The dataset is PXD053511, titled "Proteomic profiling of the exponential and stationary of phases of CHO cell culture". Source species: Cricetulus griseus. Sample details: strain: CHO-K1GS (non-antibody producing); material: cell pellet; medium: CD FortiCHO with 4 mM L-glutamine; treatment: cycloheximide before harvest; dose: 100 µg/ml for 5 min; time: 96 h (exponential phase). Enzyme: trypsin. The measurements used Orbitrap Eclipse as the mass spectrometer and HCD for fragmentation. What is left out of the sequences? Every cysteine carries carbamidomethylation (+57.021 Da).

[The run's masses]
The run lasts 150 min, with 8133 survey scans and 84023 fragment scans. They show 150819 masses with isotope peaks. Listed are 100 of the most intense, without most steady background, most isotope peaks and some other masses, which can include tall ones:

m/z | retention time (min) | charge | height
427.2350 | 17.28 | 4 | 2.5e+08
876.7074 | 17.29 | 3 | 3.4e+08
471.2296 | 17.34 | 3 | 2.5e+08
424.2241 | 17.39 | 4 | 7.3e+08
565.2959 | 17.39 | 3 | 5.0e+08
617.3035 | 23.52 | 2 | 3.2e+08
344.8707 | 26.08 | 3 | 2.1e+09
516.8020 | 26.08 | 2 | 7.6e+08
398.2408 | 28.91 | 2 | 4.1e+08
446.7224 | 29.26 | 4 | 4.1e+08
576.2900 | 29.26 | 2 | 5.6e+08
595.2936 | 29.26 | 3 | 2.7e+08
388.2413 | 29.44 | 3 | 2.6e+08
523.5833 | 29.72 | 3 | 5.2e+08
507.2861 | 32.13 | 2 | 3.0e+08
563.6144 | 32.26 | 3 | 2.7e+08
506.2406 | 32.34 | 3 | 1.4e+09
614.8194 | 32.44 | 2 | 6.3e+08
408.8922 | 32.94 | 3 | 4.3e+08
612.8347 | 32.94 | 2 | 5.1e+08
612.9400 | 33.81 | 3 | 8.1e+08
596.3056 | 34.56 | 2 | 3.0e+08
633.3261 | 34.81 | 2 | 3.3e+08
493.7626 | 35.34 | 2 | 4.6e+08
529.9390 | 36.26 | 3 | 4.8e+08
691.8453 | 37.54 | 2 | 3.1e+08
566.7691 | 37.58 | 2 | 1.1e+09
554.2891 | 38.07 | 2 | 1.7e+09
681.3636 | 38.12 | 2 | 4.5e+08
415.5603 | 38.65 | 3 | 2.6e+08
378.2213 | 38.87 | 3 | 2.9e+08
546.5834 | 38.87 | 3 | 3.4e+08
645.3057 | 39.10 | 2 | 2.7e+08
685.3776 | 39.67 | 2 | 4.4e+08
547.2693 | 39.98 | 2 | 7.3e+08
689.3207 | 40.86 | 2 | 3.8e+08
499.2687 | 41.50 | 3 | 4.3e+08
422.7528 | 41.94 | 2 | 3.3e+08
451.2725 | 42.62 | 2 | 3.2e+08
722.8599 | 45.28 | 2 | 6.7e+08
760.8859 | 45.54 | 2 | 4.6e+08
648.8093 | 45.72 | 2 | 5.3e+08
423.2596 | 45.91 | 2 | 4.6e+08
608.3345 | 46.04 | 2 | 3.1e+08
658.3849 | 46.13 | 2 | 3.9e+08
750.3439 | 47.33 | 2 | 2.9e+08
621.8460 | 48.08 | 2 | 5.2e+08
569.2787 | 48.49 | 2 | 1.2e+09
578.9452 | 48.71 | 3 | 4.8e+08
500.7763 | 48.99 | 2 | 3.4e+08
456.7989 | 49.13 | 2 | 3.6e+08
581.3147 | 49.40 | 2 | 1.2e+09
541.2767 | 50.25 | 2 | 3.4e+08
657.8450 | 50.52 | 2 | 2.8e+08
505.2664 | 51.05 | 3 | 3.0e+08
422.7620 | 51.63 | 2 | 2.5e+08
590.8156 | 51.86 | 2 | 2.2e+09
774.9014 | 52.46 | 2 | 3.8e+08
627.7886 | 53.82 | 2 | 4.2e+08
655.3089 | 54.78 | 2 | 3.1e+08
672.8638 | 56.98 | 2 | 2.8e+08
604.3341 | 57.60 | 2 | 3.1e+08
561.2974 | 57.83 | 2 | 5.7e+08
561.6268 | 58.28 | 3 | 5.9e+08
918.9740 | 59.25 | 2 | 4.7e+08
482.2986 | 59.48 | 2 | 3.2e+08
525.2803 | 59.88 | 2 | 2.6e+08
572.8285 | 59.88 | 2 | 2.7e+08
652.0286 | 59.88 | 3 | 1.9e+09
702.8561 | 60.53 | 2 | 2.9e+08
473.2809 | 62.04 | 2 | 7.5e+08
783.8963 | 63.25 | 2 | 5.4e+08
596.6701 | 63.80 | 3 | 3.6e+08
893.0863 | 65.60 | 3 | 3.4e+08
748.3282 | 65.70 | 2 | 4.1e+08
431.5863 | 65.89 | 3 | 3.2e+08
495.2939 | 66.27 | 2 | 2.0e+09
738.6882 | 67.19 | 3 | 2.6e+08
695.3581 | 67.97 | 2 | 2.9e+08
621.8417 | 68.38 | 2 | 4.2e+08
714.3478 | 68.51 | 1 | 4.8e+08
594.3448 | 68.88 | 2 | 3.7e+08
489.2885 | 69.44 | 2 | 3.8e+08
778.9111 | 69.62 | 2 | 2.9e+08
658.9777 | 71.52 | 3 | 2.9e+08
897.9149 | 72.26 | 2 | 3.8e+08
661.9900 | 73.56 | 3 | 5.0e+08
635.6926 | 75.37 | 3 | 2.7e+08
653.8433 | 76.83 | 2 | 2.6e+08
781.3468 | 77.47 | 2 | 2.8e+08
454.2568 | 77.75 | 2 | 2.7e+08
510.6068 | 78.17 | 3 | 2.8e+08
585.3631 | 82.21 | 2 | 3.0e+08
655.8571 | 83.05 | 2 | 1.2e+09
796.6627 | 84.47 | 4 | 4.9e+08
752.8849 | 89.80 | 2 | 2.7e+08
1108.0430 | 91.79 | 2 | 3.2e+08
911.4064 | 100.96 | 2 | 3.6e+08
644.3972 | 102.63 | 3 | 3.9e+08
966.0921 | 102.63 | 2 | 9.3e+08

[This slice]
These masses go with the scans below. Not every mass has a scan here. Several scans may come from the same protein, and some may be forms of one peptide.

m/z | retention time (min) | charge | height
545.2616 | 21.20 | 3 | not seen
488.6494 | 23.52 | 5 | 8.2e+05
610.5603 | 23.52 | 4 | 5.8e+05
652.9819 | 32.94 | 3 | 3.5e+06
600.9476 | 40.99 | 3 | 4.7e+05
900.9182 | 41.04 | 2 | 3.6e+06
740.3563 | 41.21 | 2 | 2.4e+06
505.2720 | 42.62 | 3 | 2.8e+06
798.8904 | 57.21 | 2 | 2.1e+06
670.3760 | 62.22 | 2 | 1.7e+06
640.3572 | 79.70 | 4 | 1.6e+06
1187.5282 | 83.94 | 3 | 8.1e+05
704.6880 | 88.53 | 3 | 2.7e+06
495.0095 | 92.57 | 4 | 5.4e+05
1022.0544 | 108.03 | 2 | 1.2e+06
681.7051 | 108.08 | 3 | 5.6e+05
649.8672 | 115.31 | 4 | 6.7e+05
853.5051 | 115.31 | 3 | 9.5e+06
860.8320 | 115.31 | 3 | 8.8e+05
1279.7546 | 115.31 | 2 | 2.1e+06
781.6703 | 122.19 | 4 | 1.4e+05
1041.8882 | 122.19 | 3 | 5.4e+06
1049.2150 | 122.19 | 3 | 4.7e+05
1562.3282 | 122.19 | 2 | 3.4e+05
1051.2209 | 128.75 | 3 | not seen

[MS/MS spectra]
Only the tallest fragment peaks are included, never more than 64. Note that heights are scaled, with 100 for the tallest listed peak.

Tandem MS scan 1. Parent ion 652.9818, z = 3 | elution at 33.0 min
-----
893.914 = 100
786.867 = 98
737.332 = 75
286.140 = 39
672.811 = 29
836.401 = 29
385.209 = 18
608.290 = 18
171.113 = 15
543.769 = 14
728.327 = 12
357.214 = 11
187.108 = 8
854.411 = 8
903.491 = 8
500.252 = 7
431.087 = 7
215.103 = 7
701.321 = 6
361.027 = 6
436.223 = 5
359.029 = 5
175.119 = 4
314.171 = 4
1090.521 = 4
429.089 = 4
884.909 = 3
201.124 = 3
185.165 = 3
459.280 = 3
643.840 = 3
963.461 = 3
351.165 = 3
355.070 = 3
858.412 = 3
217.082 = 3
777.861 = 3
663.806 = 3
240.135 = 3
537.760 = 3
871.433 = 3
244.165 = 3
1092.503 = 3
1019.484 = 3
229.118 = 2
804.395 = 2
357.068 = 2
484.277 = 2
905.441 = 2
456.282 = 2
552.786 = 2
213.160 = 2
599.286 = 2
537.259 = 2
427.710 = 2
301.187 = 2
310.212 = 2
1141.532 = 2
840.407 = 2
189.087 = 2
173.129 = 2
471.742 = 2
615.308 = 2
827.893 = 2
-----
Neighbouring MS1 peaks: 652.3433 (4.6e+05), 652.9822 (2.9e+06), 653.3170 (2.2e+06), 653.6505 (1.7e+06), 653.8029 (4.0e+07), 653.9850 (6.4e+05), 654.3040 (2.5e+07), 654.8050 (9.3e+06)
Assigned peaks: 175.119 is y1; 459.280 is y3; 871.433 is y7; 436.223 is y7^2; 471.742 is y8^2; 500.252 is y9^2; 543.769 is y10^2; 608.290 is y11^2; 672.811 is y12^2; 737.332 is y13^2; 786.867 is y14^2; 836.401 is y15^2; 893.914 is y16^2; 171.113 is b2; 286.140 is b3; 385.209 is b4; 484.277 is b5; 854.411 is y7-NH3; 427.710 is y7-NH3^2; 599.286 is y11-H2O^2; 663.806 is y12-H2O^2; 728.327 is y13-H2O^2; 777.861 is y14-H2O^2; 827.893 is y15-NH3^2; 884.909 is y16-H2O^2; 357.214 is a4; 456.282 is a5; 187.108 is int VD-CO; 201.124 is int VE-CO; 215.103 is int VD; 229.118 is int VE; 314.171 is int VDV
Likeliest peptide: AVDVVEEESGAPGEEQRR, almost certain, 99%
Probable second peptide in the scan: SEANTDLMGGSPK/2 at m/z 653.80, with 217.082 is b2; 244.165 is y2; 804.395 is y8; 905.441 is y9; 1019.484 is y10; 1090.521 is y11

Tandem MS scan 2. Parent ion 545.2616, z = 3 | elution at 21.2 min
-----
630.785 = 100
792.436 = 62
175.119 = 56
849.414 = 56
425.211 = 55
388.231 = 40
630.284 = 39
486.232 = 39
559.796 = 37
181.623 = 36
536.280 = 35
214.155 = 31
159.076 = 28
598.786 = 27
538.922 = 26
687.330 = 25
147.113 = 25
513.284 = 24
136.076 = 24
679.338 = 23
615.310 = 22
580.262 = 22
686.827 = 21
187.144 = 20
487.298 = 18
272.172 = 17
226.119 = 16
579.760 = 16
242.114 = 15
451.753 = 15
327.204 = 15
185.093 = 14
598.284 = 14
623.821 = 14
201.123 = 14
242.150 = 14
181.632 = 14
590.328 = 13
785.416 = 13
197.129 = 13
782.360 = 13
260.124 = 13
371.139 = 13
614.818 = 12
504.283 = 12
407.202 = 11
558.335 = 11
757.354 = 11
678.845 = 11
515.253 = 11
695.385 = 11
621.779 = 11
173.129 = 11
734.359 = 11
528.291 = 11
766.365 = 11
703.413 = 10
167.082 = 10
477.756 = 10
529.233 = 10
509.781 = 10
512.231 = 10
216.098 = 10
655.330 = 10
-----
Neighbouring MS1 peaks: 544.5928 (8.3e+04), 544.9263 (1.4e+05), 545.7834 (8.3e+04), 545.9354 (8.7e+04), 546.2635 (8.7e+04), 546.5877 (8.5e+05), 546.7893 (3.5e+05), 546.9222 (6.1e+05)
Assigned peaks: none
Likeliest peptide: unassigned

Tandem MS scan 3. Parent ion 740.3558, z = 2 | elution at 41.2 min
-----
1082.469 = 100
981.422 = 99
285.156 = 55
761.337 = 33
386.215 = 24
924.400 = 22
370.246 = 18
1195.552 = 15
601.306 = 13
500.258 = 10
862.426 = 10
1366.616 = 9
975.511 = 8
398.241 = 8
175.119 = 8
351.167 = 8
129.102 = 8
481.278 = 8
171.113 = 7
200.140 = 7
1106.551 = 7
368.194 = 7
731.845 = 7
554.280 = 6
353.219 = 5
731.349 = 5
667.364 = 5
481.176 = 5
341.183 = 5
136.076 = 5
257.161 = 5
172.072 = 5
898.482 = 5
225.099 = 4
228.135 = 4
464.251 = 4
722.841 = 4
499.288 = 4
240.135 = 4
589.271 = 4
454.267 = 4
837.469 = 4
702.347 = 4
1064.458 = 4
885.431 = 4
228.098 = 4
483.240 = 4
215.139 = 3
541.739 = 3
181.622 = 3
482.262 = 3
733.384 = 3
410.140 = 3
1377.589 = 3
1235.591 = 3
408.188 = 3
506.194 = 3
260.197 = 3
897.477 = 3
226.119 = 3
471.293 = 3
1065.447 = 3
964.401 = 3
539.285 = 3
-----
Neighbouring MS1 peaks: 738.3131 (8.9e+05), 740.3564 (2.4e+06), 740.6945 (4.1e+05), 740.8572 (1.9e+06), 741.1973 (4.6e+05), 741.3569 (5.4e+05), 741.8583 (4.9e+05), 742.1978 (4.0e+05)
Assigned peaks: 175.119 is y1; 386.215 is y3; 500.258 is y4; 601.306 is y5; 761.337 is y6; 924.400 is y7; 981.422 is y8; 1082.469 is y9; 541.739 is y9^2; 1195.552 is y10; 1366.616 is y12; 171.113 is b2; 285.156 is b3; 398.241 is b4; 499.288 is b5; 964.401 is y8-NH3; 1064.458 is y9-H2O; 1065.447 is y9-NH3; 589.271 is y10-H2O^2; 481.278 is b5-H2O; 482.262 is b5-NH3; 539.285 is b6-NH3; 702.347 is b7-NH3; 257.161 is a3; 370.246 is a4; 471.293 is a5; 731.349 is precursor-H2O^2; 731.845 is precursor-NH3^2; 172.072 is int GN; 200.140 is int NL-CO; 215.139 is int LT; 228.135 is int NL; 136.076 is Imm-Y
Likeliest peptide: IGNLTGYCTNPNR, almost certain, 99%

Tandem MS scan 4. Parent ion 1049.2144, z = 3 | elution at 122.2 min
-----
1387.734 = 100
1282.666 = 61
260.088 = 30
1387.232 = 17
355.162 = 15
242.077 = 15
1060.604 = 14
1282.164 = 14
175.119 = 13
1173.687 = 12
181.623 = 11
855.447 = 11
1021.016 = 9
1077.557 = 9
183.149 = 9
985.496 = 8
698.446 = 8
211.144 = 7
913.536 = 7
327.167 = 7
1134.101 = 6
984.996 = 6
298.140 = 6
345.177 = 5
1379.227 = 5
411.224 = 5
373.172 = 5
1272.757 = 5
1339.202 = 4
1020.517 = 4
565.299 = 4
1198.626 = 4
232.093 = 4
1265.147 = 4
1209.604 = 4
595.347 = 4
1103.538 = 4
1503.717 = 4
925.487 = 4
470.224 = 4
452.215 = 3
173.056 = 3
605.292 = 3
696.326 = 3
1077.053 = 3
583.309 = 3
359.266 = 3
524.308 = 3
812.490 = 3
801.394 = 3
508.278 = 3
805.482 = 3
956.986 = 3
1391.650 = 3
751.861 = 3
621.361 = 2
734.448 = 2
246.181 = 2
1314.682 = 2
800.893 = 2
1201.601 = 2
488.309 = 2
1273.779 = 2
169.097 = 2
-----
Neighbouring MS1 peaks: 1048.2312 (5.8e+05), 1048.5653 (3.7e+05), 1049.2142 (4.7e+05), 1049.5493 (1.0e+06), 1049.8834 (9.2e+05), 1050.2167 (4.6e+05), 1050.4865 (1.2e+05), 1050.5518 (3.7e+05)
Assigned peaks: none
Likeliest peptide: unidentified

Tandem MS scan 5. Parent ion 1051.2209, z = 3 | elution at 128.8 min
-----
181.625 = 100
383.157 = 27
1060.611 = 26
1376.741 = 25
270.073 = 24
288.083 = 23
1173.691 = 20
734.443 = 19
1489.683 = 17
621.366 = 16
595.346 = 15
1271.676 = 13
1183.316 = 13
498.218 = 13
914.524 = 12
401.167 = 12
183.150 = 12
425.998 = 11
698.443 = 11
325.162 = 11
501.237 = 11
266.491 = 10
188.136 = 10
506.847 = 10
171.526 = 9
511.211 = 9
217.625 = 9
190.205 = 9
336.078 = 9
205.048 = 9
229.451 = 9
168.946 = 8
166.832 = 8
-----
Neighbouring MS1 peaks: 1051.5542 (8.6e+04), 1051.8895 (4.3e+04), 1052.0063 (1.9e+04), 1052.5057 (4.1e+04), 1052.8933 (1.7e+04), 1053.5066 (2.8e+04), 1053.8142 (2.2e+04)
Assigned peaks: 698.443 is y6; 1060.611 is y9; 1173.691 is y10; 288.083 is b3; 401.167 is b4; 498.218 is b5; 270.073 is b3-H2O; 383.157 is b4-H2O; 595.346 is int PAEILA; 621.366 is int PLPAEI
Likeliest peptide: [Formyl]-DGSIPLPAEILAGGCAGGSQVIFTNPLEIVK, less likely, 30%; else DGS[Formyl]IPLPAEILAGGCAGGSQVIFTNPLEIVK, less likely, 10%
The peaks do not settle the modification site.

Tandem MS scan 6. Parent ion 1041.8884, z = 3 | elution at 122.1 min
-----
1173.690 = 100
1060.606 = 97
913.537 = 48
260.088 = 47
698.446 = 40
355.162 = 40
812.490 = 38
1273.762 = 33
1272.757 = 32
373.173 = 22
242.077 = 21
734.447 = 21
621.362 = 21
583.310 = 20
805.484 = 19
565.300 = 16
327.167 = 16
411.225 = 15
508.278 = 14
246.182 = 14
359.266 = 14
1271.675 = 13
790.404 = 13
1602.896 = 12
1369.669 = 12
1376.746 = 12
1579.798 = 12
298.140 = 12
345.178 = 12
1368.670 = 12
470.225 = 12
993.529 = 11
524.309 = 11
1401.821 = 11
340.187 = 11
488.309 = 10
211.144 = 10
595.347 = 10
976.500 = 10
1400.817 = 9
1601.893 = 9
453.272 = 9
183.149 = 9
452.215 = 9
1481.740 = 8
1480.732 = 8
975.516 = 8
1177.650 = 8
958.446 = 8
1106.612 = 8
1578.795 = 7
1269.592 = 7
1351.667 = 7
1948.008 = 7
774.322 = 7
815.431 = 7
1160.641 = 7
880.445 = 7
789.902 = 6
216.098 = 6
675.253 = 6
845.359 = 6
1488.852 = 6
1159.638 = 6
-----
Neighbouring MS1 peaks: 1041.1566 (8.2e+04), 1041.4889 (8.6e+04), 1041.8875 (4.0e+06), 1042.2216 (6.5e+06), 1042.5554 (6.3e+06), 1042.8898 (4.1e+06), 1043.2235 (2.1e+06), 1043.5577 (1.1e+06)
Assigned peaks: 246.182 is y2; 359.266 is y3; 488.309 is y4; 698.446 is y6; 812.490 is y7; 913.537 is y8; 1060.606 is y9; 1173.690 is y10; 1272.757 is y11; 1400.817 is y12; 1601.893 is y15; 260.088 is b3; 373.173 is b4; 470.225 is b5; 583.310 is b6; 880.445 is b9; 993.529 is b10; 1106.612 is b11; 1177.650 is b12; 242.077 is b3-H2O; 355.162 is b4-H2O; 452.215 is b5-H2O; 565.300 is b6-H2O; 975.516 is b10-H2O; 1159.638 is b12-H2O; 345.178 is a4; 183.149 is int IP-CO; 211.144 is int IP; 216.098 is int SQ; 298.140 is int PAE; 340.187 is int PLE; 411.225 is int LPAE; 453.272 is int PLEI; 508.278 is int PLPAE; 524.309 is int PAEIL; 595.347 is int PAEILA; 621.362 is int PLPAEI; 1160.641 is b12-H2O iso1; 1273.762 is y11 iso1; 1401.821 is y12 iso1; 1602.896 is y15 iso1
Likeliest peptide: DGSIPLPAEILAGGCAGGSQVIFTNPLEIVK, almost certain, 99%

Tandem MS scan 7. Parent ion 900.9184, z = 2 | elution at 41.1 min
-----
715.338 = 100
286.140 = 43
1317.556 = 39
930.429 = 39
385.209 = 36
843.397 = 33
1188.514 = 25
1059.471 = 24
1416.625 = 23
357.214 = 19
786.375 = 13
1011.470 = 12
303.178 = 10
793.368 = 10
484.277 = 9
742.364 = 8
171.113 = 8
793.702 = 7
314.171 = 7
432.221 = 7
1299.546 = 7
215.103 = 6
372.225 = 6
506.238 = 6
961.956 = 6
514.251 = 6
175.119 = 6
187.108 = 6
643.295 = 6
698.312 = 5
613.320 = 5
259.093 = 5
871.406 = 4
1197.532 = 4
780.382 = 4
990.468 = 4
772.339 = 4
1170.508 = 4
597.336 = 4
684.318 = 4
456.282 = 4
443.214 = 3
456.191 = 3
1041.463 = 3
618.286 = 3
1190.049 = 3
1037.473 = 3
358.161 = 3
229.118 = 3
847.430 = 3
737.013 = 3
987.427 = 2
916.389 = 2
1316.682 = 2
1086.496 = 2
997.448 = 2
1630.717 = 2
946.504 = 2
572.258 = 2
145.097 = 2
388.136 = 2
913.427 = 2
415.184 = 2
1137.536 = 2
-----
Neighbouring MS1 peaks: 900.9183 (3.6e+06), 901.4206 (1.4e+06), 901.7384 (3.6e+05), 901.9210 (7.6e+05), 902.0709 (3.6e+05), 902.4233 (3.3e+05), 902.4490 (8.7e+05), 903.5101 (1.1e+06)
Compared with scan 1, this peptide measures about 156.10 Da lighter. Recurring here: that scan's b2, b3, b4, b5 and y1. Moved by the same mass: scan 1's y3 to 303.178 (y2 here), y7 to 715.338 (y6 here).
Assigned peaks: 175.119 is y1; 303.178 is y2; 432.221 is y3; 618.286 is y5; 715.338 is y6; 786.375 is y7; 843.397 is y8; 930.429 is y9; 1059.471 is y10; 1188.514 is y11; 1317.556 is y12; 1416.625 is y13; 1630.717 is y15; 171.113 is b2; 286.140 is b3; 385.209 is b4; 484.277 is b5; 613.320 is b6; 742.364 is b7; 871.406 is b8; 1086.496 is b11; 698.312 is y6-NH3; 1041.463 is y10-H2O; 1170.508 is y11-H2O; 1299.546 is y12-H2O; 997.448 is b10-H2O; 357.214 is a4; 456.282 is a5; 187.108 is int VD-CO; 215.103 is int VD; 229.118 is int VE; 259.093 is int EE; 314.171 is int VDV; 358.161 is int VEE; 388.136 is int EEE; 443.214 is int DVVE
Likeliest peptide: AVDVVEEESGAPGEEQR, almost certain, 99%

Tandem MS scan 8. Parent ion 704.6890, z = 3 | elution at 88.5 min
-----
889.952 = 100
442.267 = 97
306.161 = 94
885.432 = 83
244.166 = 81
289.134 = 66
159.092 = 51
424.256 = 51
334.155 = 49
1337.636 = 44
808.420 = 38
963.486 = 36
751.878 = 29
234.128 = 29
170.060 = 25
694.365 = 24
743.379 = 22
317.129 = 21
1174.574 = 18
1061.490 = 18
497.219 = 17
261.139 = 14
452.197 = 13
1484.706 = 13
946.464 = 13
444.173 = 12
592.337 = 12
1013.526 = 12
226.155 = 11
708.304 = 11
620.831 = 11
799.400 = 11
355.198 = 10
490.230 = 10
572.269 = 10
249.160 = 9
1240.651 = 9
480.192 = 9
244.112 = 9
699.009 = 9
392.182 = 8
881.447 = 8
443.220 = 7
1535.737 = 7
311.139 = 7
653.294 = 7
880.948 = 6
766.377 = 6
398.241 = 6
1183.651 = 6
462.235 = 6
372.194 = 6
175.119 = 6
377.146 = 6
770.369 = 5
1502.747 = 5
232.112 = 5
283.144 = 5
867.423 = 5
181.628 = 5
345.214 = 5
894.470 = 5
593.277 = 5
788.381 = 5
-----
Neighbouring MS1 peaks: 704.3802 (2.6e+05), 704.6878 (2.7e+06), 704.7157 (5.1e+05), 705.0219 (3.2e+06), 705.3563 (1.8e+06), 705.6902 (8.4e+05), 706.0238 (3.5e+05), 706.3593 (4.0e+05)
Assigned peaks: 244.166 is y2; 345.214 is y3; 442.267 is y4; 788.381 is y8; 885.432 is y9; 443.220 is y9^2; 1013.526 is y10; 1240.651 is y13; 620.831 is y13^2; 694.365 is y14^2; 1502.747 is y15; 751.878 is y15^2; 808.420 is y16^2; 889.952 is y17^2; 963.486 is y18^2; 334.155 is b2; 497.219 is b3; 226.155 is y2-H2O; 424.256 is y4-H2O; 770.369 is y8-H2O; 867.423 is y9-H2O; 880.948 is y17-H2O^2; 881.447 is y17-NH3^2; 306.161 is a2; 699.009 is precursor-NH3^3; 283.144 is int FY-CO; 311.139 is int FY; 377.146 is int DFGG; 392.182 is int YID; 444.173 is int PSGSD; 159.092 is Imm-W
Likeliest peptide: WFYIDFGGLKPSGSDPTPK, almost certain, 99%

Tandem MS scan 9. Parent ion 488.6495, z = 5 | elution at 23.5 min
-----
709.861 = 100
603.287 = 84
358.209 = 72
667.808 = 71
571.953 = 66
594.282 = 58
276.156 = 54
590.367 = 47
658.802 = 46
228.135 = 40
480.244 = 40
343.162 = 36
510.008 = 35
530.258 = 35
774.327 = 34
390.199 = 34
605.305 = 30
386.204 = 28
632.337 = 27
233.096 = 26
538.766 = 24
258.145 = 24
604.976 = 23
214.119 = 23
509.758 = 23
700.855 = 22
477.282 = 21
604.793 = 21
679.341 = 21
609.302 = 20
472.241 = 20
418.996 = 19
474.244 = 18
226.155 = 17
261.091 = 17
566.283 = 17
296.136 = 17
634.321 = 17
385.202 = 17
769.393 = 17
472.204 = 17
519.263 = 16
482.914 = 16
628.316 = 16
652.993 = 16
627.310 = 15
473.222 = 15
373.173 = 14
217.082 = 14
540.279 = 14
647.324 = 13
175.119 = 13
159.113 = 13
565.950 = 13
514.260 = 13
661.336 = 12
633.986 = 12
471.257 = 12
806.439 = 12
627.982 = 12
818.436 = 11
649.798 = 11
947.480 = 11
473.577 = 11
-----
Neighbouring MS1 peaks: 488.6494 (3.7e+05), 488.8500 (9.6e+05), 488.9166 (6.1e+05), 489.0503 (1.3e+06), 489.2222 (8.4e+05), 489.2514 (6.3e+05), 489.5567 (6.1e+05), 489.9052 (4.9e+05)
Assigned peaks: 175.119 is y1; 632.337 is y5; 769.393 is y6; 385.202 is y6^2; 604.793 is y11^2; 661.336 is y12^2; 709.861 is y13^2; 473.577 is y13^3; 519.263 is y14^3; 571.953 is y16^3; 604.976 is y17^3; 633.986 is y18^3; 652.993 is y19^3; 228.135 is b2; 386.204 is b4; 540.279 is b6; 627.310 is b7; 514.260 is y4-NH3; 700.855 is y13-H2O^2; 609.302 is b7-H2O; 258.145 is int VGT; 296.136 is int GTH; 605.305 is y17^3 iso1; 634.321 is y18^3 iso1
Likeliest peptide: VQASPGSVGTHPLTSGGHHTEVQR, almost certain, 99%
Probable second peptide in the scan: KPPPGLTDEGDPGGK/3 at m/z 488.92, with 226.155 is b2; 358.209 is y4; 477.282 is b5; 530.258 is y6; 590.367 is b6; 774.327 is y8; 806.439 is b8

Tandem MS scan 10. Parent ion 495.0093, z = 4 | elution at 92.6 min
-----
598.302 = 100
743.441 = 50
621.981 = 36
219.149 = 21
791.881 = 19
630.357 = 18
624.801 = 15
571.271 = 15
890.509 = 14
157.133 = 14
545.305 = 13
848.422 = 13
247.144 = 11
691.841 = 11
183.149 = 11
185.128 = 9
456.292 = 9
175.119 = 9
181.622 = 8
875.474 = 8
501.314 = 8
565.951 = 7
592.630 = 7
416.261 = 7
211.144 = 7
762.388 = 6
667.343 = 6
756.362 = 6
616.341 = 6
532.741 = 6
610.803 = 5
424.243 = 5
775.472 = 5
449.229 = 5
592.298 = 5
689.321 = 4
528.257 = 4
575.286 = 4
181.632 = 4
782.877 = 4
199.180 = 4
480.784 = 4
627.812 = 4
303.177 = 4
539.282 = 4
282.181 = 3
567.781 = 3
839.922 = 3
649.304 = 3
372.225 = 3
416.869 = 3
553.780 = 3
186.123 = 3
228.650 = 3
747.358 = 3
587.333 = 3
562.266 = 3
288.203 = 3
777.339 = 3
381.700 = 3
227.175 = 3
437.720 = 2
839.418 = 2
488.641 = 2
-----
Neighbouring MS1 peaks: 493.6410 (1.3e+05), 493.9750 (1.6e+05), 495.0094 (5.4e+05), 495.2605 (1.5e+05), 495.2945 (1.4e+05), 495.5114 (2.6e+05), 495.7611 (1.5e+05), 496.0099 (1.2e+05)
Assigned peaks: none
Likeliest peptide: not identified

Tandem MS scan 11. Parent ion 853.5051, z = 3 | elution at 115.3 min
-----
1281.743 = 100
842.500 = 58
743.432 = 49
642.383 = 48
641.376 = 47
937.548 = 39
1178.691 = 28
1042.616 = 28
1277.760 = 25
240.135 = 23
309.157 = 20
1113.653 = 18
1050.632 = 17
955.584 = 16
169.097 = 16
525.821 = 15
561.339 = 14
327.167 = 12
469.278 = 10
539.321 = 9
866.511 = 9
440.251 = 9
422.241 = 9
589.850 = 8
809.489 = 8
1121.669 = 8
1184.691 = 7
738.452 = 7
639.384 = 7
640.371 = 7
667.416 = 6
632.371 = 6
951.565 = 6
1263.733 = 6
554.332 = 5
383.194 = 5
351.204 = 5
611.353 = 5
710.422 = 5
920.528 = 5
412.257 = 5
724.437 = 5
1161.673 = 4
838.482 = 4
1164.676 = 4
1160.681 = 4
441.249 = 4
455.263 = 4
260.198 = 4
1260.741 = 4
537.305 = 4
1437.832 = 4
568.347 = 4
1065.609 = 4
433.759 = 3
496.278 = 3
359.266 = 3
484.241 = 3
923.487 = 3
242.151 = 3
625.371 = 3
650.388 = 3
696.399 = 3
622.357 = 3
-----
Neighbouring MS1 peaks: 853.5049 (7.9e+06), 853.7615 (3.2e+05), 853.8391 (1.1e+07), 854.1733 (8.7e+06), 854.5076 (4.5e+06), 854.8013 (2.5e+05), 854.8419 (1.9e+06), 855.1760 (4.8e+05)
Assigned peaks: 260.198 is y2; 359.266 is y3; 642.383 is y6; 743.432 is y7; 842.500 is y8; 955.584 is y9; 1042.616 is y10; 1113.653 is y11; 1184.691 is y12; 1281.743 is y13; 641.376 is y13^2; 1437.832 is y15; 441.249 is b5; 554.332 is b6; 667.416 is b7; 738.452 is b8; 809.489 is b9; 866.511 is b10; 937.548 is b11; 1050.632 is b12; 1121.669 is b13; 1178.691 is b14; 1277.760 is b15; 1263.733 is y13-H2O; 632.371 is y13-H2O^2; 710.422 is y15-H2O^2; 838.482 is y18-NH3^2; 1164.676 is y25-NH3^2; 537.305 is b6-NH3; 650.388 is b7-NH3; 920.528 is b11-NH3; 1160.681 is b14-H2O; 1161.673 is b14-NH3; 1260.741 is b15-NH3; 169.097 is int PA; 240.135 is int PAA; 242.151 is int GAI; 327.167 is int PAAS; 383.194 is int PADV; 412.257 is int NLLA; 440.251 is int PAASL; 496.278 is int PADVI; 539.321 is int PAASLV
Likeliest peptide: VGGINLLAAGAIAGVPAASLVTPADVIK, almost certain, 99%

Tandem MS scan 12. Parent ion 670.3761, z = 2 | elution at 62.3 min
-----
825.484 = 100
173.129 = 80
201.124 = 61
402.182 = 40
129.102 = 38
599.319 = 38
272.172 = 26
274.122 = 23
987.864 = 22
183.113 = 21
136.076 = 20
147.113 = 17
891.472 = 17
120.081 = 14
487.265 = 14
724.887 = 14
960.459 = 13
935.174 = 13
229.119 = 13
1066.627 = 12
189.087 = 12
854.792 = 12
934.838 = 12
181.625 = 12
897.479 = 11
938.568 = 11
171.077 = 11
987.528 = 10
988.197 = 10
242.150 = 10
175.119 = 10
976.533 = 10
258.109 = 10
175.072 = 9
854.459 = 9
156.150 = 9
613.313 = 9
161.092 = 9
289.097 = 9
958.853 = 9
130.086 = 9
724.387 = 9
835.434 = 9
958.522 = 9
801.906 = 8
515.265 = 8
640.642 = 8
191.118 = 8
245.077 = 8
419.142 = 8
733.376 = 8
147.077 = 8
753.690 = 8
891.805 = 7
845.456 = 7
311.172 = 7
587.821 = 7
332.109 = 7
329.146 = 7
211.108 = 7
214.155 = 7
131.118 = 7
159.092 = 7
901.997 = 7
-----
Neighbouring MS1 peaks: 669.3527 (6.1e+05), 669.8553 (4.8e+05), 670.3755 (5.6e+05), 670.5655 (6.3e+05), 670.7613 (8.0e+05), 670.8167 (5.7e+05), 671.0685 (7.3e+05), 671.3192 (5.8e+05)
Assigned peaks: 147.113 is y1; 825.484 is y9; 938.568 is y10; 1066.627 is y11; 274.122 is b2; 402.182 is b3; 515.265 is b4; 129.102 is y1-H2O; 130.086 is y1-NH3; 242.150 is int LGA
Likeliest peptide: LCQIPVLGASGPK, highly likely, 90%

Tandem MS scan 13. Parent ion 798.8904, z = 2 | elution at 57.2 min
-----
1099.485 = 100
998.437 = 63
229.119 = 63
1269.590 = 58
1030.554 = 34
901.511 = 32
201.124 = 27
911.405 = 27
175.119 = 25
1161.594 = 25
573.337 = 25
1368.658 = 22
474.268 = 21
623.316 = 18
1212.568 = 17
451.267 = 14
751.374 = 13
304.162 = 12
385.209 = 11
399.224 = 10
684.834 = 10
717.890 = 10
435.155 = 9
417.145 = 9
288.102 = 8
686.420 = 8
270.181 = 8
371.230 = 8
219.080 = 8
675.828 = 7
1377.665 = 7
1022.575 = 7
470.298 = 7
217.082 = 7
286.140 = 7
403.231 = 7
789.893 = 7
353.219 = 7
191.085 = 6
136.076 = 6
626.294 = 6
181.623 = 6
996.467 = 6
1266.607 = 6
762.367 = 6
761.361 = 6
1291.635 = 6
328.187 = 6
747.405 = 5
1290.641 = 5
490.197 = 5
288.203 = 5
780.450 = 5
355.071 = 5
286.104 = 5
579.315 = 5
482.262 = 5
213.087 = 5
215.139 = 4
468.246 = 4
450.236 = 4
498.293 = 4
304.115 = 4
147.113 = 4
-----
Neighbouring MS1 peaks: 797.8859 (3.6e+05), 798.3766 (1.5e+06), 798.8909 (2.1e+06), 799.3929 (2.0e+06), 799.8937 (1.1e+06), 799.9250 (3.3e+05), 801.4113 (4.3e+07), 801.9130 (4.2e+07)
Assigned peaks: 175.119 is y1; 288.203 is y2; 451.267 is y3; 623.316 is y5; 751.374 is y6; 911.405 is y7; 998.437 is y8; 1099.485 is y9; 1212.568 is y10; 1269.590 is y11; 1368.658 is y12; 684.834 is y12^2; 229.119 is b2; 328.187 is b3; 385.209 is b4; 498.293 is b5; 626.294 is y11-H2O^2; 675.828 is y12-H2O^2; 201.124 is a2; 470.298 is a5; 215.139 is int LT; 270.181 is int VGL; 286.140 is int EVG; 371.230 is int VGLT; 399.224 is int EVGL; 136.076 is Imm-Y
Likeliest peptide: VEVGLTSCQGDYIR, almost certain, 99%

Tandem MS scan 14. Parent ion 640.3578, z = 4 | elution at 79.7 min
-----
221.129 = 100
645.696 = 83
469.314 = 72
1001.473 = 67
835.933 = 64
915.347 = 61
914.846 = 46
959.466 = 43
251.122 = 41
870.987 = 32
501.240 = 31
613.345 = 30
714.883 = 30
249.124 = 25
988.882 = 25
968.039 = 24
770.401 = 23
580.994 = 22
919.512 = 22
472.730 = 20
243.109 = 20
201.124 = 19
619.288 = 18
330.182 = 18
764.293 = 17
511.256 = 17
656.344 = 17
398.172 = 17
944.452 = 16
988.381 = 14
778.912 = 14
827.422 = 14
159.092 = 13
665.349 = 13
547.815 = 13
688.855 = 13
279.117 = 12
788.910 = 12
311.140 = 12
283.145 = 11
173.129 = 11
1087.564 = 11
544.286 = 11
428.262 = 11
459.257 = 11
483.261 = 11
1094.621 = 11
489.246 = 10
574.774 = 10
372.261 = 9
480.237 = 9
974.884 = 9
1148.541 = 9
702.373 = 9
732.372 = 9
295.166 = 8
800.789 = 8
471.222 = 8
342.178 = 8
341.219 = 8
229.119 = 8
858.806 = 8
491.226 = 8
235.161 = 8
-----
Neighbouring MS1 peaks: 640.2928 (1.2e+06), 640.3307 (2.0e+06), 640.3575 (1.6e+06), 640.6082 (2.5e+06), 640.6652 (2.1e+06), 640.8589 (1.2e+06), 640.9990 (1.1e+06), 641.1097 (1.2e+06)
Assigned peaks: 1094.621 is y10; 547.815 is y10^2; 870.987 is y16^2; 580.994 is y16^3; 919.512 is y17^2; 613.345 is y17^3; 968.039 is y18^2; 645.696 is y18^3; 201.124 is b2; 511.256 is b4; 330.182 is b3-H2O; 173.129 is a2; 483.261 is a4; 398.172 is int SFY
Likeliest peptide: ISFYIPPPPTHTLPTHLSAEIVK, highly likely, 90%

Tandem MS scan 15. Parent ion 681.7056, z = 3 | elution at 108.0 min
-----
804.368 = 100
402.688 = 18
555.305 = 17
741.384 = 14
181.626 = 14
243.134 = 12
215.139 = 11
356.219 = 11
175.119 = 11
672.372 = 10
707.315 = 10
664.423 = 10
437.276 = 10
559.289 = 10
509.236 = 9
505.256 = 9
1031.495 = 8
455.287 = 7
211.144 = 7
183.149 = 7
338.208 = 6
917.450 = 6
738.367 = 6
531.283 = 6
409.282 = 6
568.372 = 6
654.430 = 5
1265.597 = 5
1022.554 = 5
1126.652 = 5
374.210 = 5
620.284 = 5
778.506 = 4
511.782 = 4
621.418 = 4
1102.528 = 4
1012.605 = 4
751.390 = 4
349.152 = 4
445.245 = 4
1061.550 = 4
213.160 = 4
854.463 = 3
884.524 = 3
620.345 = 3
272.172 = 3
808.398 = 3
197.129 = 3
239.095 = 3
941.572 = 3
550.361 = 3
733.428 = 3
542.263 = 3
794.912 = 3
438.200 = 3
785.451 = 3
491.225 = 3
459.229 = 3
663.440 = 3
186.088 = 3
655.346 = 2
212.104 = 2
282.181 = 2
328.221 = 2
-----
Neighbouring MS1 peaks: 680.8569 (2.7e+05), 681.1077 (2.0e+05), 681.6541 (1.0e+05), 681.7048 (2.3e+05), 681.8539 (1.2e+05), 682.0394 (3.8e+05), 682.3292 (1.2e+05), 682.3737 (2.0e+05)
Assigned peaks: 175.119 is y1; 505.256 is y4; 620.284 is y5; 707.315 is y6; 804.368 is y7; 402.688 is y7^2; 917.450 is y8; 459.229 is y8^2; 1031.495 is y9; 1102.528 is y10; 1265.597 is y11; 738.367 is y13^2; 794.912 is y14^2; 243.134 is b2; 356.219 is b3; 455.287 is b4; 568.372 is b5; 778.506 is b7; 941.572 is b8; 1012.605 is b9; 1126.652 is b10; 338.208 is b3-H2O; 437.276 is b4-H2O; 550.361 is b5-H2O; 215.139 is a2; 328.221 is a3; 183.149 is int LP-CO; 186.088 is int AN; 211.144 is int LP; 213.160 is int LV; 349.152 is int YAN; 374.210 is int PIY; 445.245 is int PIYA; 559.289 is int PIYAN; 672.372 is int PIYANL
Likeliest peptide: ELLVLPIYANLPSDMQAR, almost certain, 99%

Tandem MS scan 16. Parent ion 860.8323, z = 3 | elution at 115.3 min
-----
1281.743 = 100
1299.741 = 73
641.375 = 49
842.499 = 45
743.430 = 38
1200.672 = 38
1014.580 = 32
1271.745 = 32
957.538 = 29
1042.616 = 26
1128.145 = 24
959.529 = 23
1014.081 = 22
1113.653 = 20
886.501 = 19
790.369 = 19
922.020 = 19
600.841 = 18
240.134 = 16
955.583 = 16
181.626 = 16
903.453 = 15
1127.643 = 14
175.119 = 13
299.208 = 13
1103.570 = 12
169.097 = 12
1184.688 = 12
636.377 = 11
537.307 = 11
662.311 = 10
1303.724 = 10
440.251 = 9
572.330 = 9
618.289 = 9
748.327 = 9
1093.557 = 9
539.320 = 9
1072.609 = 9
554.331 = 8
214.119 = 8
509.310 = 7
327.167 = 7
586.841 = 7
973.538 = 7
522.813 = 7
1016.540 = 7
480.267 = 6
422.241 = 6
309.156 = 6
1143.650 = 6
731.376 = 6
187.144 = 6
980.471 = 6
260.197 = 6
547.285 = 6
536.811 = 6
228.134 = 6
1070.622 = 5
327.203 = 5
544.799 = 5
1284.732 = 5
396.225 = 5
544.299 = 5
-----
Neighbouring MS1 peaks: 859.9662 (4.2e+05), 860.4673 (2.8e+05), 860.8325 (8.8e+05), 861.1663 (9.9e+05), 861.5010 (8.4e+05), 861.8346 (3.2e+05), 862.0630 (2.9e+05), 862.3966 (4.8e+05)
Assigned peaks: none
Likeliest peptide: no peptide assigned

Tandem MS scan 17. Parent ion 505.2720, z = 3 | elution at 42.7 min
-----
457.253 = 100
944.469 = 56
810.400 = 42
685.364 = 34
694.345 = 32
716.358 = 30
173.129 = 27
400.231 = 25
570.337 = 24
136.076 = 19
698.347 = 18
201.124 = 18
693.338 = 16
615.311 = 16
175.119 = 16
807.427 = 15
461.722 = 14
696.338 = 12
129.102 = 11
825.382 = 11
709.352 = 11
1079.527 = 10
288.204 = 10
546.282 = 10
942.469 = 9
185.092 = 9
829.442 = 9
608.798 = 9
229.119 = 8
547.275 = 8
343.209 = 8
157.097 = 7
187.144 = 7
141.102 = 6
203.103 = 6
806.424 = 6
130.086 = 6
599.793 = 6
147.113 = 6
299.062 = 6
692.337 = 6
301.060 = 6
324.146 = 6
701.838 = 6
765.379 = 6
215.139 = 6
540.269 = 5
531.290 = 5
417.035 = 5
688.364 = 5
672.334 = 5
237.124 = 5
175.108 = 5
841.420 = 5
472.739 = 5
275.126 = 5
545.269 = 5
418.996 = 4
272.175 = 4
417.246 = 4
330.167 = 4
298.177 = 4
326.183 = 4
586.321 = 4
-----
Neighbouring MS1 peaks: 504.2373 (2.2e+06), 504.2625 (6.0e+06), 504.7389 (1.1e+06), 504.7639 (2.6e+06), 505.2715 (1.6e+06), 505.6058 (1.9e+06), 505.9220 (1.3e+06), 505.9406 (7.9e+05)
Assigned peaks: 175.119 is y1; 343.209 is y3; 400.231 is y4; 457.253 is y5; 570.337 is y6; 685.364 is y7; 615.311 is b5; 716.358 is b6; 829.442 is b7; 944.469 is b8; 472.739 is b8^2; 326.183 is y3-NH3; 698.347 is b6-H2O; 688.364 is a6; 187.144 is int TL-CO; 201.124 is int LD-CO; 215.139 is int TL; 229.119 is int LD; 330.167 is int TLD
Likeliest peptide: LRDTETLDLGGPAR, almost certain, 99%

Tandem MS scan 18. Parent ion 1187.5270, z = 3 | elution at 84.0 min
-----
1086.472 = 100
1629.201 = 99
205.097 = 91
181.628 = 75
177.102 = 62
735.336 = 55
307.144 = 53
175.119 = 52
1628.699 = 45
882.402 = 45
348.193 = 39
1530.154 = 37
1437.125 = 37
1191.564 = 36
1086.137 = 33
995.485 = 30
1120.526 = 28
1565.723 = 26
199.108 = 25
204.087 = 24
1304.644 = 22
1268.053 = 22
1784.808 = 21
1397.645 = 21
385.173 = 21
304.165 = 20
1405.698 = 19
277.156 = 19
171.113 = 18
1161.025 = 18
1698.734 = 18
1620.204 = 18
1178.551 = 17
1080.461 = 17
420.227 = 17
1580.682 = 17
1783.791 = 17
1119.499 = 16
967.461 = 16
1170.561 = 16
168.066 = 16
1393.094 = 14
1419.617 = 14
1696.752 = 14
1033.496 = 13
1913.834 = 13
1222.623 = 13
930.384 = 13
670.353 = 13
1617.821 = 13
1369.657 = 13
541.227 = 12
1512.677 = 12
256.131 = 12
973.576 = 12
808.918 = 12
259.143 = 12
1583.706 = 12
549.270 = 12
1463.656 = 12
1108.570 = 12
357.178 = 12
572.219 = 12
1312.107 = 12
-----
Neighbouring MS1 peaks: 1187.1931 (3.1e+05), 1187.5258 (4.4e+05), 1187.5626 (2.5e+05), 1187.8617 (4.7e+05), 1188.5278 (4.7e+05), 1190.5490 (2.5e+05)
Assigned peaks: 307.144 is y2; 420.227 is y3; 549.270 is y4; 735.336 is y6; 882.402 is y7; 995.485 is y8; 1108.570 is y9; 1397.645 is y11; 1512.677 is y12; 1583.706 is y13; 1698.734 is y14; 1268.053 is y22^2; 1393.094 is y24^2; 1628.699 is y29^2; 1086.137 is y29^3; 205.097 is b2; 304.165 is b3; 177.102 is a2; 256.131 is int PTG; 385.173 is int PTGE; 1086.472 is y29^3 iso1; 1629.201 is y29^2 iso1
Likeliest peptide: GFVPTGESSYNTGGESYKDADECLLFGEEICK as its M+1 isotope, highly likely, 90%

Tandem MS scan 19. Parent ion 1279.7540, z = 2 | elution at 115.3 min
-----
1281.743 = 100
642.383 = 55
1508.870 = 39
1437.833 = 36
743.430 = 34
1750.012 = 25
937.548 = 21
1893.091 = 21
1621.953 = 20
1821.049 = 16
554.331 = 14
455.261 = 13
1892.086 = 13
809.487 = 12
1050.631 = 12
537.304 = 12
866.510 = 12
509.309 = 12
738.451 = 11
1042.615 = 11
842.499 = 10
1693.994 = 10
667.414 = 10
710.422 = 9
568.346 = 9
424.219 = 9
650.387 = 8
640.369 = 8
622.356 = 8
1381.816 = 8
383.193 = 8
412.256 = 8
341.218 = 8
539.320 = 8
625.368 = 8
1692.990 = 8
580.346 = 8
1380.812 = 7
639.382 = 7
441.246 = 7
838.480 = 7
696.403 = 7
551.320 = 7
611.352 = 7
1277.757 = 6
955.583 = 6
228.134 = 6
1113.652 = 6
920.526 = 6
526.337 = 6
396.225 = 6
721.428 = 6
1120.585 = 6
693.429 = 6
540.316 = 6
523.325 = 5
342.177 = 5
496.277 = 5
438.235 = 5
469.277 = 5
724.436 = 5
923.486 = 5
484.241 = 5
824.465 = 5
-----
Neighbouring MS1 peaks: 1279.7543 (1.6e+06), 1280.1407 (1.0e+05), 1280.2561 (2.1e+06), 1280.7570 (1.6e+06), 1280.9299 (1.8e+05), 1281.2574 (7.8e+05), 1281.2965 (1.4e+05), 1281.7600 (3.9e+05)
The same neutral mass as scan 11, in a different charge state and at about the same time. Recurring here: scan 11's y6, y7, y8, y9, y10, y11, y13 and y15.
Assigned peaks: 642.383 is y6; 743.430 is y7; 842.499 is y8; 955.583 is y9; 1042.615 is y10; 1113.652 is y11; 1281.743 is y13; 1380.812 is y14; 1437.833 is y15; 1508.870 is y16; 1621.953 is y17; 1692.990 is y18; 1750.012 is y19; 1821.049 is y20; 1892.086 is y21; 441.246 is b5; 554.331 is b6; 667.414 is b7; 738.451 is b8; 809.487 is b9; 866.510 is b10; 937.548 is b11; 1050.631 is b12; 1277.757 is b15; 710.422 is y15-H2O^2; 838.480 is y18-NH3^2; 424.219 is b5-NH3; 537.304 is b6-NH3; 650.387 is b7-NH3; 721.428 is b8-NH3; 920.526 is b11-NH3; 526.337 is a6; 228.134 is int IN; 341.218 is int INL; 342.177 is int GGIN; 383.193 is int PADV; 412.256 is int NLLA; 496.277 is int PADVI; 539.320 is int PAASLV; 1381.816 is y14 iso1; 1693.994 is y18 iso1; 1893.091 is y21 iso1
Likeliest peptide: VGGINLLAAGAIAGVPAASLVTPADVIK, almost certain, 99%

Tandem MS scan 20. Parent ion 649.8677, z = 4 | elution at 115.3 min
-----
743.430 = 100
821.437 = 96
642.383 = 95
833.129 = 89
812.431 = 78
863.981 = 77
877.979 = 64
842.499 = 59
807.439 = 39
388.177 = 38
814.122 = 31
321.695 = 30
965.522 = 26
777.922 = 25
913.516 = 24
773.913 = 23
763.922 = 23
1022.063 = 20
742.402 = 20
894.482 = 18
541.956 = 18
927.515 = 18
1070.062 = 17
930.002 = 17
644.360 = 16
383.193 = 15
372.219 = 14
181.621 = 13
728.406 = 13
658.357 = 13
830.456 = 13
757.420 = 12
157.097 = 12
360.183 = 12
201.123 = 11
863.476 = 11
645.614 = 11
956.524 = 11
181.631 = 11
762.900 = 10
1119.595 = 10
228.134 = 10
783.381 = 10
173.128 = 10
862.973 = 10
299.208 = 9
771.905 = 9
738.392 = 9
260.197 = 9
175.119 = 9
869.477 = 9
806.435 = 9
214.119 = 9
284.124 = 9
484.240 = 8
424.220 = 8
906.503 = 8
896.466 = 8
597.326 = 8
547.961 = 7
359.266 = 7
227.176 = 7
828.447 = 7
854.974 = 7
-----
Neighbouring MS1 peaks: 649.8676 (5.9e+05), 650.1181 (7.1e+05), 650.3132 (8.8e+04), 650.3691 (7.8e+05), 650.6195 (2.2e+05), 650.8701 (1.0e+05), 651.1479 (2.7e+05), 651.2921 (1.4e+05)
Assigned peaks: none
Likeliest peptide: no confident match

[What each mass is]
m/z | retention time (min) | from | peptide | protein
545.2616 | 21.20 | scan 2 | not assigned | -
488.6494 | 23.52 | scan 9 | VQASPGSVGTHPLTSGGHHTEVQR | Phf12
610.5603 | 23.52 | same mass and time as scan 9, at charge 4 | VQASPGSVGTHPLTSGGHHTEVQR | Phf12
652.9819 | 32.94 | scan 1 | AVDVVEEESGAPGEEQRR | Dhx16
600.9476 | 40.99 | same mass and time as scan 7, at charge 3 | AVDVVEEESGAPGEEQR | Dhx16
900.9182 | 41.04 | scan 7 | AVDVVEEESGAPGEEQR | Dhx16
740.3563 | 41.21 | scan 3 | IGNLTGYCTNPNR | Guanine nucleotide-binding protein-like 3-like protein (A0A061HUT7)
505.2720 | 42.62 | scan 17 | LRDTETLDLGGPAR | Dhx16
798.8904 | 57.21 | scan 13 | VEVGLTSCQGDYIR | Dhx16
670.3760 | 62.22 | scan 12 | LCQIPVLGASGPK | Ltbp1
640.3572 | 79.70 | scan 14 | ISFYIPPPPTHTLPTHLSAEIVK | Guanine nucleotide-binding protein-like 3-like protein (A0A061HUT7)
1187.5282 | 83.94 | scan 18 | GFVPTGESSYNTGGESYKDADECLLFGEEICK as its M+1 isotope | Ltbp1
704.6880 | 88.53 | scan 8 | WFYIDFGGLKPSGSDPTPK | Slc25a12
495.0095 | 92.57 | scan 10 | not assigned | -
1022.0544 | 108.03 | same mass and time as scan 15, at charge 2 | ELLVLPIYANLPSDMQAR | Dhx16
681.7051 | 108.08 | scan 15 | ELLVLPIYANLPSDMQAR | Dhx16
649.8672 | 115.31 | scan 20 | not assigned | -
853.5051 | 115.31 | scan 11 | VGGINLLAAGAIAGVPAASLVTPADVIK | Slc25a12
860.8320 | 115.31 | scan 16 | not assigned | -
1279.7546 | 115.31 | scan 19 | VGGINLLAAGAIAGVPAASLVTPADVIK | Slc25a12
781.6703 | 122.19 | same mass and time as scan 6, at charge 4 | DGSIPLPAEILAGGCAGGSQVIFTNPLEIVK | Slc25a12
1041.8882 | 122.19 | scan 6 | DGSIPLPAEILAGGCAGGSQVIFTNPLEIVK | Slc25a12
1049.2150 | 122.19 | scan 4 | not assigned | -
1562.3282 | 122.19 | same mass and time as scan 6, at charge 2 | DGSIPLPAEILAGGCAGGSQVIFTNPLEIVK | Slc25a12
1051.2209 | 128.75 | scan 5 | [Formyl]-DGSIPLPAEILAGGCAGGSQVIFTNPLEIVK (only a guess) | Slc25a12, if the peptide is right

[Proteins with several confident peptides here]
- Scans 1, 7, 13, 15 and 17: 5 peptides of Pre-mRNA-splicing factor ATP-dependent RNA helicase DHX16 (Dhx16, A0A8C2LR22). These scans cover residues 47-60, 314-331, 645-662 and 929-942 of its 1045 residues.
- Scans 3 and 14: 2 peptides of Guanine nucleotide-binding protein-like 3-like protein (H671_xg20642, A0A061HUT7). These scans cover residues 448-470 and 534-546 of its 634 residues.
- Scans 6, 8, 11 and 19: 3 peptides of Calcium-binding mitochondrial carrier protein Aralar1 isoform X2 (Slc25a12, A0A8C2LM56). These scans cover residues 421-451, 516-543 and 604-622 of its 679 residues. Scan 5 may belong here too.
- Scans 12 and 18: 2 peptides of Latent-transforming growth factor beta-binding protein 1 (Ltbp1, A0A9J7JY95). These scans cover residues 421-433 and 1397-1428 of its 1712 residues.